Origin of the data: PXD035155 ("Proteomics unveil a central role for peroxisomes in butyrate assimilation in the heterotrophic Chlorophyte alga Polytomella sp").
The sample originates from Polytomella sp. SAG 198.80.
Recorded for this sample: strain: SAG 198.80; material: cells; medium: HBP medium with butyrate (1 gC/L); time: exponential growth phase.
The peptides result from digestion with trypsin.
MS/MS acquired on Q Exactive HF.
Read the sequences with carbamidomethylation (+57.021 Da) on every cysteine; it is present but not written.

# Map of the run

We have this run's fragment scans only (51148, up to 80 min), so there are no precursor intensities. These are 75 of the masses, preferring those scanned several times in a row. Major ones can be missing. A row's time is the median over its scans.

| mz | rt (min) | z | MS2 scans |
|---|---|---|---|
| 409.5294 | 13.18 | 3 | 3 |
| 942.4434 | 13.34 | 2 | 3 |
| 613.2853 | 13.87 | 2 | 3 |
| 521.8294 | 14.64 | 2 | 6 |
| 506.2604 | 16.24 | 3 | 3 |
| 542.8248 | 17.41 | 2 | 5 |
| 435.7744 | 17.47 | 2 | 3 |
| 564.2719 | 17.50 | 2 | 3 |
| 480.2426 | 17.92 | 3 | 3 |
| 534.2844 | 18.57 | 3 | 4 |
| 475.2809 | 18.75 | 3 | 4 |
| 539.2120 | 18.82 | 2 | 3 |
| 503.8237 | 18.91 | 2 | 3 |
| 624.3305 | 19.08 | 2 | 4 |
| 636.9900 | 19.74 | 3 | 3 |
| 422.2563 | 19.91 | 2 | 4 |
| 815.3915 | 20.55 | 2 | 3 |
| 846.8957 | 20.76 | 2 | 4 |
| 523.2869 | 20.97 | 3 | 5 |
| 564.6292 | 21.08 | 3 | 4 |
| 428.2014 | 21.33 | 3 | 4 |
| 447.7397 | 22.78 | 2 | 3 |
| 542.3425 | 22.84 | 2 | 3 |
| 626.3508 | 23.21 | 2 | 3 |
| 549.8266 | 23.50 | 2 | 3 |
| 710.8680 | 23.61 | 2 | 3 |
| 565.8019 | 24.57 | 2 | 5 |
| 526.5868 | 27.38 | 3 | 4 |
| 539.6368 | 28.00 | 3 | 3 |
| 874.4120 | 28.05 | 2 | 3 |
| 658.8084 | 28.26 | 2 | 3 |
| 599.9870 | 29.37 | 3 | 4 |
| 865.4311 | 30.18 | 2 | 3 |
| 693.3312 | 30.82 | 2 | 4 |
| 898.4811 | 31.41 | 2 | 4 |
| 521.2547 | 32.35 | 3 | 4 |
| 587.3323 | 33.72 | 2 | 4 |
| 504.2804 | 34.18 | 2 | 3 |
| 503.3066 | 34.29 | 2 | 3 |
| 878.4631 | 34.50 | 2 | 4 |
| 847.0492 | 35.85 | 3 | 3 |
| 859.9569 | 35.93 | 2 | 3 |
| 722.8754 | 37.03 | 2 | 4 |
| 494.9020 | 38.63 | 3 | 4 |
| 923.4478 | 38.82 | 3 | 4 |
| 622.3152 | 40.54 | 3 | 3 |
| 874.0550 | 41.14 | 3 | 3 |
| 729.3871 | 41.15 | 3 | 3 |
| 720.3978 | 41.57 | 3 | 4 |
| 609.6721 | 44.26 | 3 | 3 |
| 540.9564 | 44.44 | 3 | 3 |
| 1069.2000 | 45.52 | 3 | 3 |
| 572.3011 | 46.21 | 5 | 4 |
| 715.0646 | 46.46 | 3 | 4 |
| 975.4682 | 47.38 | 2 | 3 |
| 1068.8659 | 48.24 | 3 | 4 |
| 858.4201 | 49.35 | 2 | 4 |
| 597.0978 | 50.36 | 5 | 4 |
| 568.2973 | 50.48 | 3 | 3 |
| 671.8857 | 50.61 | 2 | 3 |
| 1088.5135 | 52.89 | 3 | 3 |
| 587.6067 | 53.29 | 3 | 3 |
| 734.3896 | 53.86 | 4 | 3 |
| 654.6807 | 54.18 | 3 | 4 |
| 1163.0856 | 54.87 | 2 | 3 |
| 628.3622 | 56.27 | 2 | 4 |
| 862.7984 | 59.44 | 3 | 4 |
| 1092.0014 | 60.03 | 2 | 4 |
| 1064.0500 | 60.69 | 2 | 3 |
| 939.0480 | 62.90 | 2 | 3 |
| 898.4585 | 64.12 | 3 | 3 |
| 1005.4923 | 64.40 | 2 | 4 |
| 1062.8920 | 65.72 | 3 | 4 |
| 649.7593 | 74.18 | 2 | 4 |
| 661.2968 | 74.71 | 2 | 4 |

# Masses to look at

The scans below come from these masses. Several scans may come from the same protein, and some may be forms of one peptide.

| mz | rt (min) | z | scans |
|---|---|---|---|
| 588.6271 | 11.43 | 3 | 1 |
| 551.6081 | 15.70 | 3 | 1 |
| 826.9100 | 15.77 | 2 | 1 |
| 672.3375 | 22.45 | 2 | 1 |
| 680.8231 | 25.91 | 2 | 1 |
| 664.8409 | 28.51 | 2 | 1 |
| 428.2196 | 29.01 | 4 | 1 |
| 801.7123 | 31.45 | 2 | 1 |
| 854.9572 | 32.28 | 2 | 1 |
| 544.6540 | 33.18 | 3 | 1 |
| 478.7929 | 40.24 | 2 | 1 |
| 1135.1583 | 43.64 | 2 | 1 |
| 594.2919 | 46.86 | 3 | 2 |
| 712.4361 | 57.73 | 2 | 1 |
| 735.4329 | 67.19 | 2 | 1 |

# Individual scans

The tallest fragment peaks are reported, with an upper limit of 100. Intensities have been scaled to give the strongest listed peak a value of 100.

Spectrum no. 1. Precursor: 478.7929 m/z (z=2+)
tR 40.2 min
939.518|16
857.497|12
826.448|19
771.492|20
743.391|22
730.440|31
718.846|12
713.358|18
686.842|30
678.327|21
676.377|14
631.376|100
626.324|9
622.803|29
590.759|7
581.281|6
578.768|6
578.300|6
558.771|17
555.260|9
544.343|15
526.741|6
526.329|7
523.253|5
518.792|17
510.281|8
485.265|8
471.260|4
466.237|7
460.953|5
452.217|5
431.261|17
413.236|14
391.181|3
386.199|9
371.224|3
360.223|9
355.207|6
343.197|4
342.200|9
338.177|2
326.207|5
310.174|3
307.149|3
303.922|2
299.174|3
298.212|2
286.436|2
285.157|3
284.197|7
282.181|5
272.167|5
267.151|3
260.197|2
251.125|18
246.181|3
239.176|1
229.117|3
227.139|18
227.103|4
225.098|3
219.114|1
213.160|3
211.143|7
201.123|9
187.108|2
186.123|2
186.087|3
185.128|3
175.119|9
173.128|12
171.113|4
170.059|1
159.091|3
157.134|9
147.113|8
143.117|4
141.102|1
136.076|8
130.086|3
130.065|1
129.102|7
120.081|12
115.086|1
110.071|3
Potential peptides:
#1 [Acetyl]-ALVSIANVK, 99%
Marked peaks: y6 (631.376), y7 (730.440), b2 (227.139), y4 (431.261), y5 (544.343), b4 (413.236), y3 (360.223), y1 (147.113), y1-18 (129.102), b5 (526.329), b3 (326.207), y3-17 (343.197), y1-17 (130.086), internal IAN (299.174), y2 (246.181), internal ANV (285.157), a3 (298.212)
Apparently also in the isolation window: LGLIPLLSHQVDK, charge 3, m/z 478.29; its peaks: b2 (171.113), b3 (284.197), y5 (626.324), y6 (713.358), y8 (939.518)

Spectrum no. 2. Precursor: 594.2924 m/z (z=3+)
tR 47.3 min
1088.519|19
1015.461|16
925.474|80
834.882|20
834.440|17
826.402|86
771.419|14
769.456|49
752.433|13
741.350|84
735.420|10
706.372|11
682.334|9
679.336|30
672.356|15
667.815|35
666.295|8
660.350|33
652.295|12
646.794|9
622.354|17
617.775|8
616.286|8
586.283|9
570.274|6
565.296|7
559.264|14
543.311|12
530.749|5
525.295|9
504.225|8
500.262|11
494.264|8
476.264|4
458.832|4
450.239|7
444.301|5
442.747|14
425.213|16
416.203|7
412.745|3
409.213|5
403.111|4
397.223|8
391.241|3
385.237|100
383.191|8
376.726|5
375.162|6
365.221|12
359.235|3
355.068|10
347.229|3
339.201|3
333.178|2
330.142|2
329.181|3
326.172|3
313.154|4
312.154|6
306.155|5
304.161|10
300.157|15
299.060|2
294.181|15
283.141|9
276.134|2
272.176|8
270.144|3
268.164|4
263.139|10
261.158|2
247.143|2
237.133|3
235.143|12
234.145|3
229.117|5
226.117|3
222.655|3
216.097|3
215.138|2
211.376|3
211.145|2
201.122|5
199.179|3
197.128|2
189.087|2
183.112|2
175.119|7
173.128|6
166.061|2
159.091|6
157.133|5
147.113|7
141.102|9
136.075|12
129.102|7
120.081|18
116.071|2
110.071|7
Potential peptides:
#1 IWFYGDDDPLDRLR, 99%
Marked peaks: y6^2 (385.237), y12^2 (741.350), y6 (769.456), y11^2 (667.815), imm(F) (120.081), y7^2 (442.747), y6-17 (752.433), imm(Y) (136.075), y8^2 (500.262), y10^2 (586.283), a2 (272.176), y1 (175.119), imm(W) (159.091), y3 (444.301), y6-17^2 (376.726), internal DPL (326.172), y3^2 (222.655)

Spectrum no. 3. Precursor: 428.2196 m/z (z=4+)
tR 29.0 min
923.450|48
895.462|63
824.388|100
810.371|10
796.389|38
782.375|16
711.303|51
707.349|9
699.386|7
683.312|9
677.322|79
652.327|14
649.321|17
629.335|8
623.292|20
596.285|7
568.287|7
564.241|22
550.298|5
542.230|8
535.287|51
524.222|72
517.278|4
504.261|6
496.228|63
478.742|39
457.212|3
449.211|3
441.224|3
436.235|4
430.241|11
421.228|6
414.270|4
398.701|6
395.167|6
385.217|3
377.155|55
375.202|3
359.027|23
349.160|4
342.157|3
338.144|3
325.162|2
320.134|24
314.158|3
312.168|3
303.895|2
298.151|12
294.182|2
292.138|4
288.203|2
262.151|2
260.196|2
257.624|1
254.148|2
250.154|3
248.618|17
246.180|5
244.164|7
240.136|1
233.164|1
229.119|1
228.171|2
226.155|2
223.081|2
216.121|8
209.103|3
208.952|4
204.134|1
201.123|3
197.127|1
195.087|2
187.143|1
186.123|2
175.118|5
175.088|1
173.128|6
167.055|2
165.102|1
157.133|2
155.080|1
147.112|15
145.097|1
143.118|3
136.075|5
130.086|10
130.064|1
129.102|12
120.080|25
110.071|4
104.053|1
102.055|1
Potential peptides:
#1 EAHGFVLDRYEFVK, 99%
Marked peaks: b5-18 (524.222), b4-18 (377.155), y8^2 (535.287), y7^2 (478.742), imm(F) (120.080), b3-18 (320.134), internal DRYE (564.241), b6-18 (623.292), b13^2 (782.375), y1 (147.112), y1-18 (129.102), y1-17 (130.086), b5 (542.230), y6^2 (421.228), b9-18^2 (504.261), b4 (395.167), y2 (246.180), imm(Y) (136.075), imm(H) (110.071), internal RYE (449.211), internal LDR (385.217), internal HGFV (441.224), b3 (338.144), y2-18 (228.171), y3^2 (197.127), a1 (102.055)

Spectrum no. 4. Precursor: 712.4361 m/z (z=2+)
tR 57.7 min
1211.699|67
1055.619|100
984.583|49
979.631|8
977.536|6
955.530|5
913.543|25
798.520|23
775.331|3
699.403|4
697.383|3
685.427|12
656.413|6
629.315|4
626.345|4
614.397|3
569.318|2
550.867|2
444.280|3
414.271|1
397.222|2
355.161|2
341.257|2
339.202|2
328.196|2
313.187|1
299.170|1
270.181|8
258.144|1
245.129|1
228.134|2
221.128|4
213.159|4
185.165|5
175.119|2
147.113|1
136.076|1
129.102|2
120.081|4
Potential peptides:
#1 VLGVAADLANIVLR, 99%
Marked peaks: y10 (1055.619), y12 (1211.699), y9 (984.583), y8 (913.543), y7 (798.520), y6 (685.427), b3 (270.181), a2 (185.165), b2 (213.159), b7 (626.345), y5 (614.397), y1 (175.119), internal NI (228.134), internal LAN (299.170)

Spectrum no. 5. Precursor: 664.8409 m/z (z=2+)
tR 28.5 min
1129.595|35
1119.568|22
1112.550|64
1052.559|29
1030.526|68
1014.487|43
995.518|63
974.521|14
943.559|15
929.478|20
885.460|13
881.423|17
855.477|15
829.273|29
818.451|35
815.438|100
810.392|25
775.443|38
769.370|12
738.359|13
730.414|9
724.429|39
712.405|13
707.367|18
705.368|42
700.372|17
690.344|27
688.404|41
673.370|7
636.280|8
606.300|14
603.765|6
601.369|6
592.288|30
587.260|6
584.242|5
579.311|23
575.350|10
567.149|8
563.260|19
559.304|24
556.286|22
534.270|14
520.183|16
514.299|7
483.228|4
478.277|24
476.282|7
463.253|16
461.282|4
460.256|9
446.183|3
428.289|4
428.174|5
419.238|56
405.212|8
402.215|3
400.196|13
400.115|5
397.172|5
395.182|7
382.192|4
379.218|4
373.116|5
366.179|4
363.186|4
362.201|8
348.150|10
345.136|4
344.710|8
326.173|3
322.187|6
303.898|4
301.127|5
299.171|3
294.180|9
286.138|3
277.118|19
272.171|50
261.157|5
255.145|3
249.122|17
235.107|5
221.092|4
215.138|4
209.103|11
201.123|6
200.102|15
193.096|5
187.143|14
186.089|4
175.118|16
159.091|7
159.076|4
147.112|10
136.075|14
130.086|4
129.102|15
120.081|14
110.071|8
Potential peptides:
#1 FEAYIIETTGGK, 99%
Marked peaks: y7 (705.368), y8 (818.451), y6 (592.288), y10 (1052.559), b2 (277.118), a2 (249.122), y5 (463.253), y1-18 (129.102), b5-18 (606.300), imm(F) (120.081), imm(Y) (136.075), y1 (147.112), b3 (348.150), y4 (362.201), y3 (261.157), y1-17 (130.086)

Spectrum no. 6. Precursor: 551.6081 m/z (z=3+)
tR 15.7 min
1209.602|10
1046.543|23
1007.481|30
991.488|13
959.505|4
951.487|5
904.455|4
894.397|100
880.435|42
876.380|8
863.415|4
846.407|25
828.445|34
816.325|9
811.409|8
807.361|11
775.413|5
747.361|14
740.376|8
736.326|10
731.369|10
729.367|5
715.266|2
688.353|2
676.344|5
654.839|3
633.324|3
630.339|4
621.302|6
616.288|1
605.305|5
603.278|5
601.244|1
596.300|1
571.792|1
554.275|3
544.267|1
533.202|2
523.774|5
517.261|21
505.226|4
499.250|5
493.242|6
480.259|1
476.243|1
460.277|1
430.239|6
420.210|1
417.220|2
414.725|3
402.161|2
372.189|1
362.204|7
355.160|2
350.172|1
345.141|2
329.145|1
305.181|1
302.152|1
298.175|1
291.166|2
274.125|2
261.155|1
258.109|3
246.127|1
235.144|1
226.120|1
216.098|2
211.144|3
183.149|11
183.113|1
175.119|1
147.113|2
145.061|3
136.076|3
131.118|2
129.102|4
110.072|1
Potential peptides:
#1 SGAEVYSLVNKDENK, 99%
Marked peaks: y9 (1046.543), y6 (747.361), y10 (1209.602), y10^2 (605.305), y9^2 (523.774), y4 (505.226), y1-18 (129.102), y8 (959.505), imm(Y) (136.076), y11^2 (654.839), b2 (145.061), y5 (633.324), b3 (216.098), y1 (147.113), b4 (345.141), y2 (261.155), y3-18 (372.189), y5-17 (616.288), y10-18^2 (596.300), y8^2 (480.259)

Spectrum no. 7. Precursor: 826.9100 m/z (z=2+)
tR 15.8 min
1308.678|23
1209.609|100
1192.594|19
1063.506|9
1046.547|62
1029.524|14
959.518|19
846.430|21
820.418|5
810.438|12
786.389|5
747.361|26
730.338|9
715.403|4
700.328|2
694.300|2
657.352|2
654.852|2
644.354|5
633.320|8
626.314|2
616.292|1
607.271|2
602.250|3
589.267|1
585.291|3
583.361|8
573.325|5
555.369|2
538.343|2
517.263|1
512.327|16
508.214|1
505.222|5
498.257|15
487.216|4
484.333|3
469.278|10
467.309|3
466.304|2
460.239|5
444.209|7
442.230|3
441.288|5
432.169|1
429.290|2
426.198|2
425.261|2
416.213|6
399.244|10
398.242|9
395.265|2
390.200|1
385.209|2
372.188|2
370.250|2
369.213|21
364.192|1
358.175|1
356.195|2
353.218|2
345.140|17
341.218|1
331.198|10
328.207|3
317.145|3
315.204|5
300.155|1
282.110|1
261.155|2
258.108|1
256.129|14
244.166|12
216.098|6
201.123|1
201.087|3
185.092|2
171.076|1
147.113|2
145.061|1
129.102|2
Same neutral mass as scan 6, at another charge and at about the same time. Recurring here: scan 6's y1, y2, y4, y5, y6, y8, y9 and y10.
Potential peptides:
#1 SGAEVYSLVNKDENK, 99%
Marked peaks: y10 (1209.609), y9 (1046.547), y6 (747.361), y11 (1308.678), y7 (846.430), y8 (959.518), y10-17 (1192.594), b4 (345.140), y9-17 (1029.524), y6-17 (730.338), y5 (633.320), b5 (444.209), b3 (216.098), a5 (416.213), y4 (505.222), y4-18 (487.216), a4 (317.145), internal AE (201.087), y3-18 (372.188), b5-18 (426.198), b7 (694.300), b6 (607.271), y2 (261.155), y1-18 (129.102), y1 (147.113), b2 (145.061), y3 (390.200), y5-17 (616.292), internal AEV (300.155), b6-18 (589.267), internal GAE (258.108), internal NKD (358.175), internal SL (201.123)

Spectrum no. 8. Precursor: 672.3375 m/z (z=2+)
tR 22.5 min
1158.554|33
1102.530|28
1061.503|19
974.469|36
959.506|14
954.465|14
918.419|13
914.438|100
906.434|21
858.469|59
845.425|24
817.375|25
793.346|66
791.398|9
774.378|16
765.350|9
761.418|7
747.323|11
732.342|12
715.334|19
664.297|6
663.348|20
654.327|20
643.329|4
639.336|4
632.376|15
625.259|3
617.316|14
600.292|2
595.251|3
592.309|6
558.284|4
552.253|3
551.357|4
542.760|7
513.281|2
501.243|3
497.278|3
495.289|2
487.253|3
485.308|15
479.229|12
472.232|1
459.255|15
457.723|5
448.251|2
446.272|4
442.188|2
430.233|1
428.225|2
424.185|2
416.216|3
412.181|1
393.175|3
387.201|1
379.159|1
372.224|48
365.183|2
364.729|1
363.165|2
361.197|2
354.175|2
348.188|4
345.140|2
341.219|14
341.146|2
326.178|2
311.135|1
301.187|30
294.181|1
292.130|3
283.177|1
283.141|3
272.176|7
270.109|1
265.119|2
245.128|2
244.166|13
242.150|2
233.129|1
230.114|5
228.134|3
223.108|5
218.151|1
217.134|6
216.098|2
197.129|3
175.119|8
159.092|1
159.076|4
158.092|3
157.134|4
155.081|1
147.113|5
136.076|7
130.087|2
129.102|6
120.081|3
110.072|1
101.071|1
Potential peptides:
#1 AAVQELDQQWR, 99%
Marked peaks: y7 (974.469), y8 (1102.530), y6 (845.425), y4 (617.316), y7-17^2 (479.229), y5 (732.342), y1 (175.119), y8-18^2 (542.760), y1-17 (158.092), y4-17 (600.292), b3 (242.150), y2 (361.197), imm(Q) (101.071), y3-17 (472.232), imm(W) (159.092)
Apparently also in the isolation window: NRETYEIM[Oxidation]TPESVGLTR, charge 3, m/z 671.33; its peaks: y4 (446.272), b4 (501.243), y6 (632.376), y7 (761.418), b6 (793.346), y8 (858.469), b7 (906.434)

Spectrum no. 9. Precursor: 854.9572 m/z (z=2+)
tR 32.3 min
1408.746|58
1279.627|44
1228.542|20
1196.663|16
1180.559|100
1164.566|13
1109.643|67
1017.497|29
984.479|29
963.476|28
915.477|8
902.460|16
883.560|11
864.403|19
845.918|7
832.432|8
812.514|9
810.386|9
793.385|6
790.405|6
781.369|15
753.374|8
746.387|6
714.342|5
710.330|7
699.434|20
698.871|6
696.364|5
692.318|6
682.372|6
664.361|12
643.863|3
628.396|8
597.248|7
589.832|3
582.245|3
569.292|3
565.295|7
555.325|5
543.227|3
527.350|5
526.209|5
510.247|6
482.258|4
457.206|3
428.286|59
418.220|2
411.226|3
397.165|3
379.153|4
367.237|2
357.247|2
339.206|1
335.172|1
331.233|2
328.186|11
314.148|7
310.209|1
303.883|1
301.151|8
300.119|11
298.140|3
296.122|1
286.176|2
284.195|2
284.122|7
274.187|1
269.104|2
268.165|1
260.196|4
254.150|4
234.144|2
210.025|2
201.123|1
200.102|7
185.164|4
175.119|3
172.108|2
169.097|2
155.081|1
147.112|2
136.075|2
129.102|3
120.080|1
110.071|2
Potential peptides:
#1 QATPDSPEALATVPALK, 99%
Marked peaks: y11 (1109.643), y4 (428.286), y14 (1408.746), y7 (699.434), y12 (1196.663), b12-18 (1164.566), internal PDS (300.119), y9 (883.560), y8 (812.514), b3 (301.151), y6 (628.396), b2 (200.102), internal PDSPEA (597.248), b3-17 (284.122), y15-18^2 (746.387), internal PDSPE (526.209), y11^2 (555.325), y14-17^2 (696.364), y5 (527.350), internal PEALA (482.258), y2 (260.196), internal PEA (298.140), y12-18^2 (589.832), b6-18 (582.245), y1-18 (129.102), y1 (147.112), a2 (172.108), internal LAT (286.176), y3 (331.233), internal VPA (268.165)

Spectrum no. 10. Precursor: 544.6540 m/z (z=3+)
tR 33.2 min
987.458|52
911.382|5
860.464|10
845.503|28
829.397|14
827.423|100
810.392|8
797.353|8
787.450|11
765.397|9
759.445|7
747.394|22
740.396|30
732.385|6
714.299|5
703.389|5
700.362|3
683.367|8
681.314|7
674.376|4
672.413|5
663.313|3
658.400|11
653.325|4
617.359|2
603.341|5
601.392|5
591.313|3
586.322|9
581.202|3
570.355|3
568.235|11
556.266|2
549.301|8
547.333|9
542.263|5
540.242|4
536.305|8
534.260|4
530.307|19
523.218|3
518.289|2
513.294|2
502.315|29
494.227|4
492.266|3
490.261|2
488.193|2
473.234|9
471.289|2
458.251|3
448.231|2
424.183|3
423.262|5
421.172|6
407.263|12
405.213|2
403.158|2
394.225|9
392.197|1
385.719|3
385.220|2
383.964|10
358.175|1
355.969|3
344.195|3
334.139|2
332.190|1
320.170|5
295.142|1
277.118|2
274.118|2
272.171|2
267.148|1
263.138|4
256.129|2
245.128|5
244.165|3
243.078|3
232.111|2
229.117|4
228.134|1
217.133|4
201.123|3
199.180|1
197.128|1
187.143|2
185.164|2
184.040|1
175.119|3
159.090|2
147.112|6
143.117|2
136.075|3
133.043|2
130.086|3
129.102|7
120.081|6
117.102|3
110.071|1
Potential peptides:
#1 RYPIKEPFVELLK, 99%
Marked peaks: y4 (502.315), y7 (845.503), b4 (530.307), b6 (787.450), b5 (658.400), internal EPFV (473.234), internal PFVEL (586.322), b6^2 (394.225), y1-18 (129.102), a6 (759.445), imm(F) (120.081), y1 (147.112), b2 (320.170), y7^2 (423.262), y5 (601.392), internal PFV (344.195), imm(Y) (136.075), y1-17 (130.086), b6-18^2 (385.220), y3^2 (187.143)

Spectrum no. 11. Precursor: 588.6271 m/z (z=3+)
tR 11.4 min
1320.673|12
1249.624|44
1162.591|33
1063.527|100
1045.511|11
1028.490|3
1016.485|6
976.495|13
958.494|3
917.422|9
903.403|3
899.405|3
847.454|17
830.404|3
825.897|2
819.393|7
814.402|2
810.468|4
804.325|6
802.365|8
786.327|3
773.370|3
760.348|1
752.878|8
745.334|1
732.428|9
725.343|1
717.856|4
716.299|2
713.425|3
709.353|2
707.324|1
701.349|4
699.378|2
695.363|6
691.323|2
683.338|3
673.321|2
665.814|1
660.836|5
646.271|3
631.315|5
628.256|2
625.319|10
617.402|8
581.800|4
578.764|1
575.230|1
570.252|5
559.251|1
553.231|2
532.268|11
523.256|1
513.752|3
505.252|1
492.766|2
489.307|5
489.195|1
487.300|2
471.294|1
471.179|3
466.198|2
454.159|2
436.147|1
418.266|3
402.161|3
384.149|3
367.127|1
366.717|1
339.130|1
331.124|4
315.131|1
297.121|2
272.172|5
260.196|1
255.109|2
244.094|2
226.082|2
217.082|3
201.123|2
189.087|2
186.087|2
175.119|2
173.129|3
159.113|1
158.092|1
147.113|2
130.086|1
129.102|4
Potential peptides:
#1 ISENASVSEDDKASALK, 99%
Marked peaks: y10 (1063.527), y12 (1249.624), y11 (1162.591), y8 (847.454), y9 (976.495), y13 (1320.673), y10^2 (532.268), y10-18 (1045.511), y12^2 (625.319), b9 (917.422), y7 (732.428), y6 (617.402), y13^2 (660.836), y5 (489.307), internal SEN (331.124), y14^2 (717.856), b7 (701.349), y1-18 (129.102), y11^2 (581.800), y4 (418.266), internal SE (217.082), y15-18^2 (773.370), internal SENA (402.161), b9-18 (899.405), y9-18 (958.494), b7-18 (683.338), a2 (173.129), y1 (147.113), b2 (201.123), internal ENA-18 (297.121), y16^2 (825.897), internal SE-28 (189.087), y14-17^2 (709.353), internal EN-18 (226.082), internal EN (244.094), internal NA (186.087), y10-18^2 (523.256), y1-17 (130.086), y5-18 (471.294), y2 (260.196), internal NA-28 (158.092), internal ENA (315.131), y7^2 (366.717)

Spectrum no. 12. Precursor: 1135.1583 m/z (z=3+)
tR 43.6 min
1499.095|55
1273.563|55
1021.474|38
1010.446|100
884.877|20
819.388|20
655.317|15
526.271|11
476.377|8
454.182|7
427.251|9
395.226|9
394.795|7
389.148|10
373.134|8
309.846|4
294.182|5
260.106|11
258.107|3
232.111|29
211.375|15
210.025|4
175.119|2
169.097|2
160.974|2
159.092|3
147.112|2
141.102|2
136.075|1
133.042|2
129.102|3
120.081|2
Potential peptides:
#1 CVEDEQVFQQEGWHYELNTPEEEMTFK at M+1, 75%
#2 CVEDEQVFQQEGWHYELN[Deamidated]TPEEEMTFK, 10%
Marked peaks, assuming the first: y8 (1010.446), a2 (232.111), y5 (655.317), b2 (260.106), y4 (526.271), b3 (389.148), y3 (395.226), internal DEQ (373.134), y2 (294.182), imm(W) (159.092), internal EQ (258.107), y1-18 (129.102), a1 (133.042), imm(F) (120.081), y1 (147.112), imm(Y) (136.075)

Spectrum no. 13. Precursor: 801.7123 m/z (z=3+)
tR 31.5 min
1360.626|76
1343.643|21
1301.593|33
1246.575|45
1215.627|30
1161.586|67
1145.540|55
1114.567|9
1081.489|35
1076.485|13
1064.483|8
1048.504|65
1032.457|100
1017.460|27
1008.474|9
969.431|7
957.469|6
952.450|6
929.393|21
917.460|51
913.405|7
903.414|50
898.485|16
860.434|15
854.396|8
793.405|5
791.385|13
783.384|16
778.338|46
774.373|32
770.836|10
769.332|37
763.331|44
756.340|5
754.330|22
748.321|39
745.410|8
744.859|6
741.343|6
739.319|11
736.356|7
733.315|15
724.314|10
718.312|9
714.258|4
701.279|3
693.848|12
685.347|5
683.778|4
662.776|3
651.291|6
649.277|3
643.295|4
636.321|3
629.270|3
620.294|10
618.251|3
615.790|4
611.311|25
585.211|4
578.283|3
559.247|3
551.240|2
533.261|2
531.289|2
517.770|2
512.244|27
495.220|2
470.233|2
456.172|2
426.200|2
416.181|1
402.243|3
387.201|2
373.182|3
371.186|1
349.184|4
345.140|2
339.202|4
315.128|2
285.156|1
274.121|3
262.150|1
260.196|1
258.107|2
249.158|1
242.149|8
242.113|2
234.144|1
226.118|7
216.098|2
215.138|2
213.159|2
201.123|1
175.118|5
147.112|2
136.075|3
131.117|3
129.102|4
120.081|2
Potential peptides:
#1 LQEETNEAKNTLEEYVYSSR, 99%
Marked peaks: y8 (1032.457), y11 (1360.626), y9 (1145.540), y7 (903.414), y10 (1246.575), y18^2 (1081.489), y6 (774.373), y4 (512.244), y5 (611.311), b2 (242.149), y12-17^2 (736.356), y12^2 (744.859), y16^2 (952.450), y1 (175.118), y3 (349.184), imm(Y) (136.075), y4-17 (495.220), internal ETN (345.140), internal NEA (315.128), internal YVY (426.200), b3 (371.186), y2 (262.150)

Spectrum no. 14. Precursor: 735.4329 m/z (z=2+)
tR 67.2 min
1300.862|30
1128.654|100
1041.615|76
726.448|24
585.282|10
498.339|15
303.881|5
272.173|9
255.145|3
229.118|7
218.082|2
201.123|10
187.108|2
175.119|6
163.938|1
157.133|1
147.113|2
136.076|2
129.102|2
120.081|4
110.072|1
Potential peptides:
#1 DLISTTILDLIPR, 99%
Marked peaks: y10 (1128.654), y9 (1041.615), y6 (726.448), y4 (498.339), a2 (201.123), y2 (272.173), b2 (229.118), y1 (175.119), y2-17 (255.145)

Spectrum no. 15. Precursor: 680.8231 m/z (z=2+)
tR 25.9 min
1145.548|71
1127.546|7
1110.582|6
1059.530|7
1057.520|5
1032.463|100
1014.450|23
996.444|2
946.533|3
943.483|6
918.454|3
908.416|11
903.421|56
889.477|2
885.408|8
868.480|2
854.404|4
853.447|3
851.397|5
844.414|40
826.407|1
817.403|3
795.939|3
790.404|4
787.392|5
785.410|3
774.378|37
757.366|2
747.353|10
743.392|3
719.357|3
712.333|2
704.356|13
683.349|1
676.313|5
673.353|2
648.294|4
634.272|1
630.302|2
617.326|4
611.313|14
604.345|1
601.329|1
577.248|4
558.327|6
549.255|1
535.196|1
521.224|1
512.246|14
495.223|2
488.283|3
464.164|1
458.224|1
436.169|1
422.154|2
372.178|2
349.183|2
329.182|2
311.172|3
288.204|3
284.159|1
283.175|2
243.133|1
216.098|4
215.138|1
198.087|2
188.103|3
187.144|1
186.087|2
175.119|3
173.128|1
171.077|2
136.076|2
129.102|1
Compared with scan 13, the neutral mass is about 1042.48 Da lighter. The peaks in common include that scan's y1, y3, y4, y5, y6, y7, y8 and y9.
Potential peptides:
#1 NTLEEYVYSSR, 99%
Marked peaks: y8 (1032.463), y9 (1145.548), y7 (903.421), y6 (774.378), y8-18 (1014.450), y5 (611.313), y4 (512.246), y7-18 (885.408), y9-18 (1127.546), b2 (216.098), y1 (175.119), a2 (188.103), b3-18 (311.172), b2-18 (198.087), y3 (349.183), y4-17 (495.223), b3 (329.182), internal EEY (422.154), imm(Y) (136.076), internal LEE (372.178), internal LE (243.133), internal TL (215.138), b4 (458.224), internal EEYV (521.224), internal TL-28 (187.144)

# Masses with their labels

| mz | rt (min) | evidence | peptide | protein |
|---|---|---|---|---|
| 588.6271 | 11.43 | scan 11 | ISENASVSEDDKASALK | Uncharacterized protein (A0A7S0V3W5) |
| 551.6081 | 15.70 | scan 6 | SGAEVYSLVNKDENK | Peptidase M16C associated domain-containing protein (A0A7S0UVG3) |
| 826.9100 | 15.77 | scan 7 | SGAEVYSLVNKDENK | Peptidase M16C associated domain-containing protein (A0A7S0UVG3) |
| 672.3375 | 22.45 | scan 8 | AAVQELDQQWR | Uncharacterized protein (A0A7S0YGH0) |
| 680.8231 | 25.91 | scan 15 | NTLEEYVYSSR | Uncharacterized protein (A0A7S0V3W5) |
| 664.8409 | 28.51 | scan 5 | FEAYIIETTGGK | Endonuclease/exonuclease/phosphatase domain-containing protein (A0A7S0UU93) |
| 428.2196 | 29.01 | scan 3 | EAHGFVLDRYEFVK | Peptidase M16C associated domain-containing protein (A0A7S0UVG3) |
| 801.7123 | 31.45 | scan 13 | LQEETNEAKNTLEEYVYSSR | Uncharacterized protein (A0A7S0V3W5) |
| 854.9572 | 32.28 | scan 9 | QATPDSPEALATVPALK | Peptidase M16C associated domain-containing protein (A0A7S0UVG3) |
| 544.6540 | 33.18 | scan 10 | RYPIKEPFVELLK | Peptidase M16C associated domain-containing protein (A0A7S0UVG3) |
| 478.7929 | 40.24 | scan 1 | [Acetyl]-ALVSIANVK | Endonuclease/exonuclease/phosphatase domain-containing protein (A0A7S0UU93) |
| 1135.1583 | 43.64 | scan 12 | CVEDEQVFQQEGWHYELNTPEEEMTFK at M+1 (uncertain) | Peptidase M16C associated domain-containing protein (A0A7S0UVG3) |
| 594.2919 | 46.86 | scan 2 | IWFYGDDDPLDRLR | Peptidase M16C associated domain-containing protein (A0A7S0UVG3) |
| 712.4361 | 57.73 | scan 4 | VLGVAADLANIVLR | Uncharacterized protein (A0A7S0YGH0) |
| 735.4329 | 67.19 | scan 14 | DLISTTILDLIPR | Uncharacterized protein (A0A7S0YGH0) |

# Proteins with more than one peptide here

- Scans 1 and 5: 2 peptides of Endonuclease/exonuclease/phosphatase domain-containing protein (PPAR00522_LOCUS5832, A0A7S0UU93, Polytomella parva). These scans cover residues 2-10 and 169-180 of its 410 residues.
- Scans 2, 3, 6, 7, 9, 10 and 12: 6 peptides of Peptidase M16C associated domain-containing protein (PPAR00522_LOCUS9096, A0A7S0UVG3, Polytomella parva). These scans cover residues 125-138, 152-166, 196-208, 252-278, 344-357 and 707-723 of its 748 residues.
- Scans 4, 8 and 14: 3 peptides of Uncharacterized protein (PPAR00522_LOCUS11439, A0A7S0YGH0, Polytomella parva). These scans cover residues 278-291, 773-783 and 908-920 of its 1092 residues.
- Scans 11, 13 and 15: 3 peptides of Uncharacterized protein (PPAR00522_LOCUS9772, A0A7S0V3W5, Polytomella parva). These scans cover residues 128-147 and 150-166 of its 206 residues.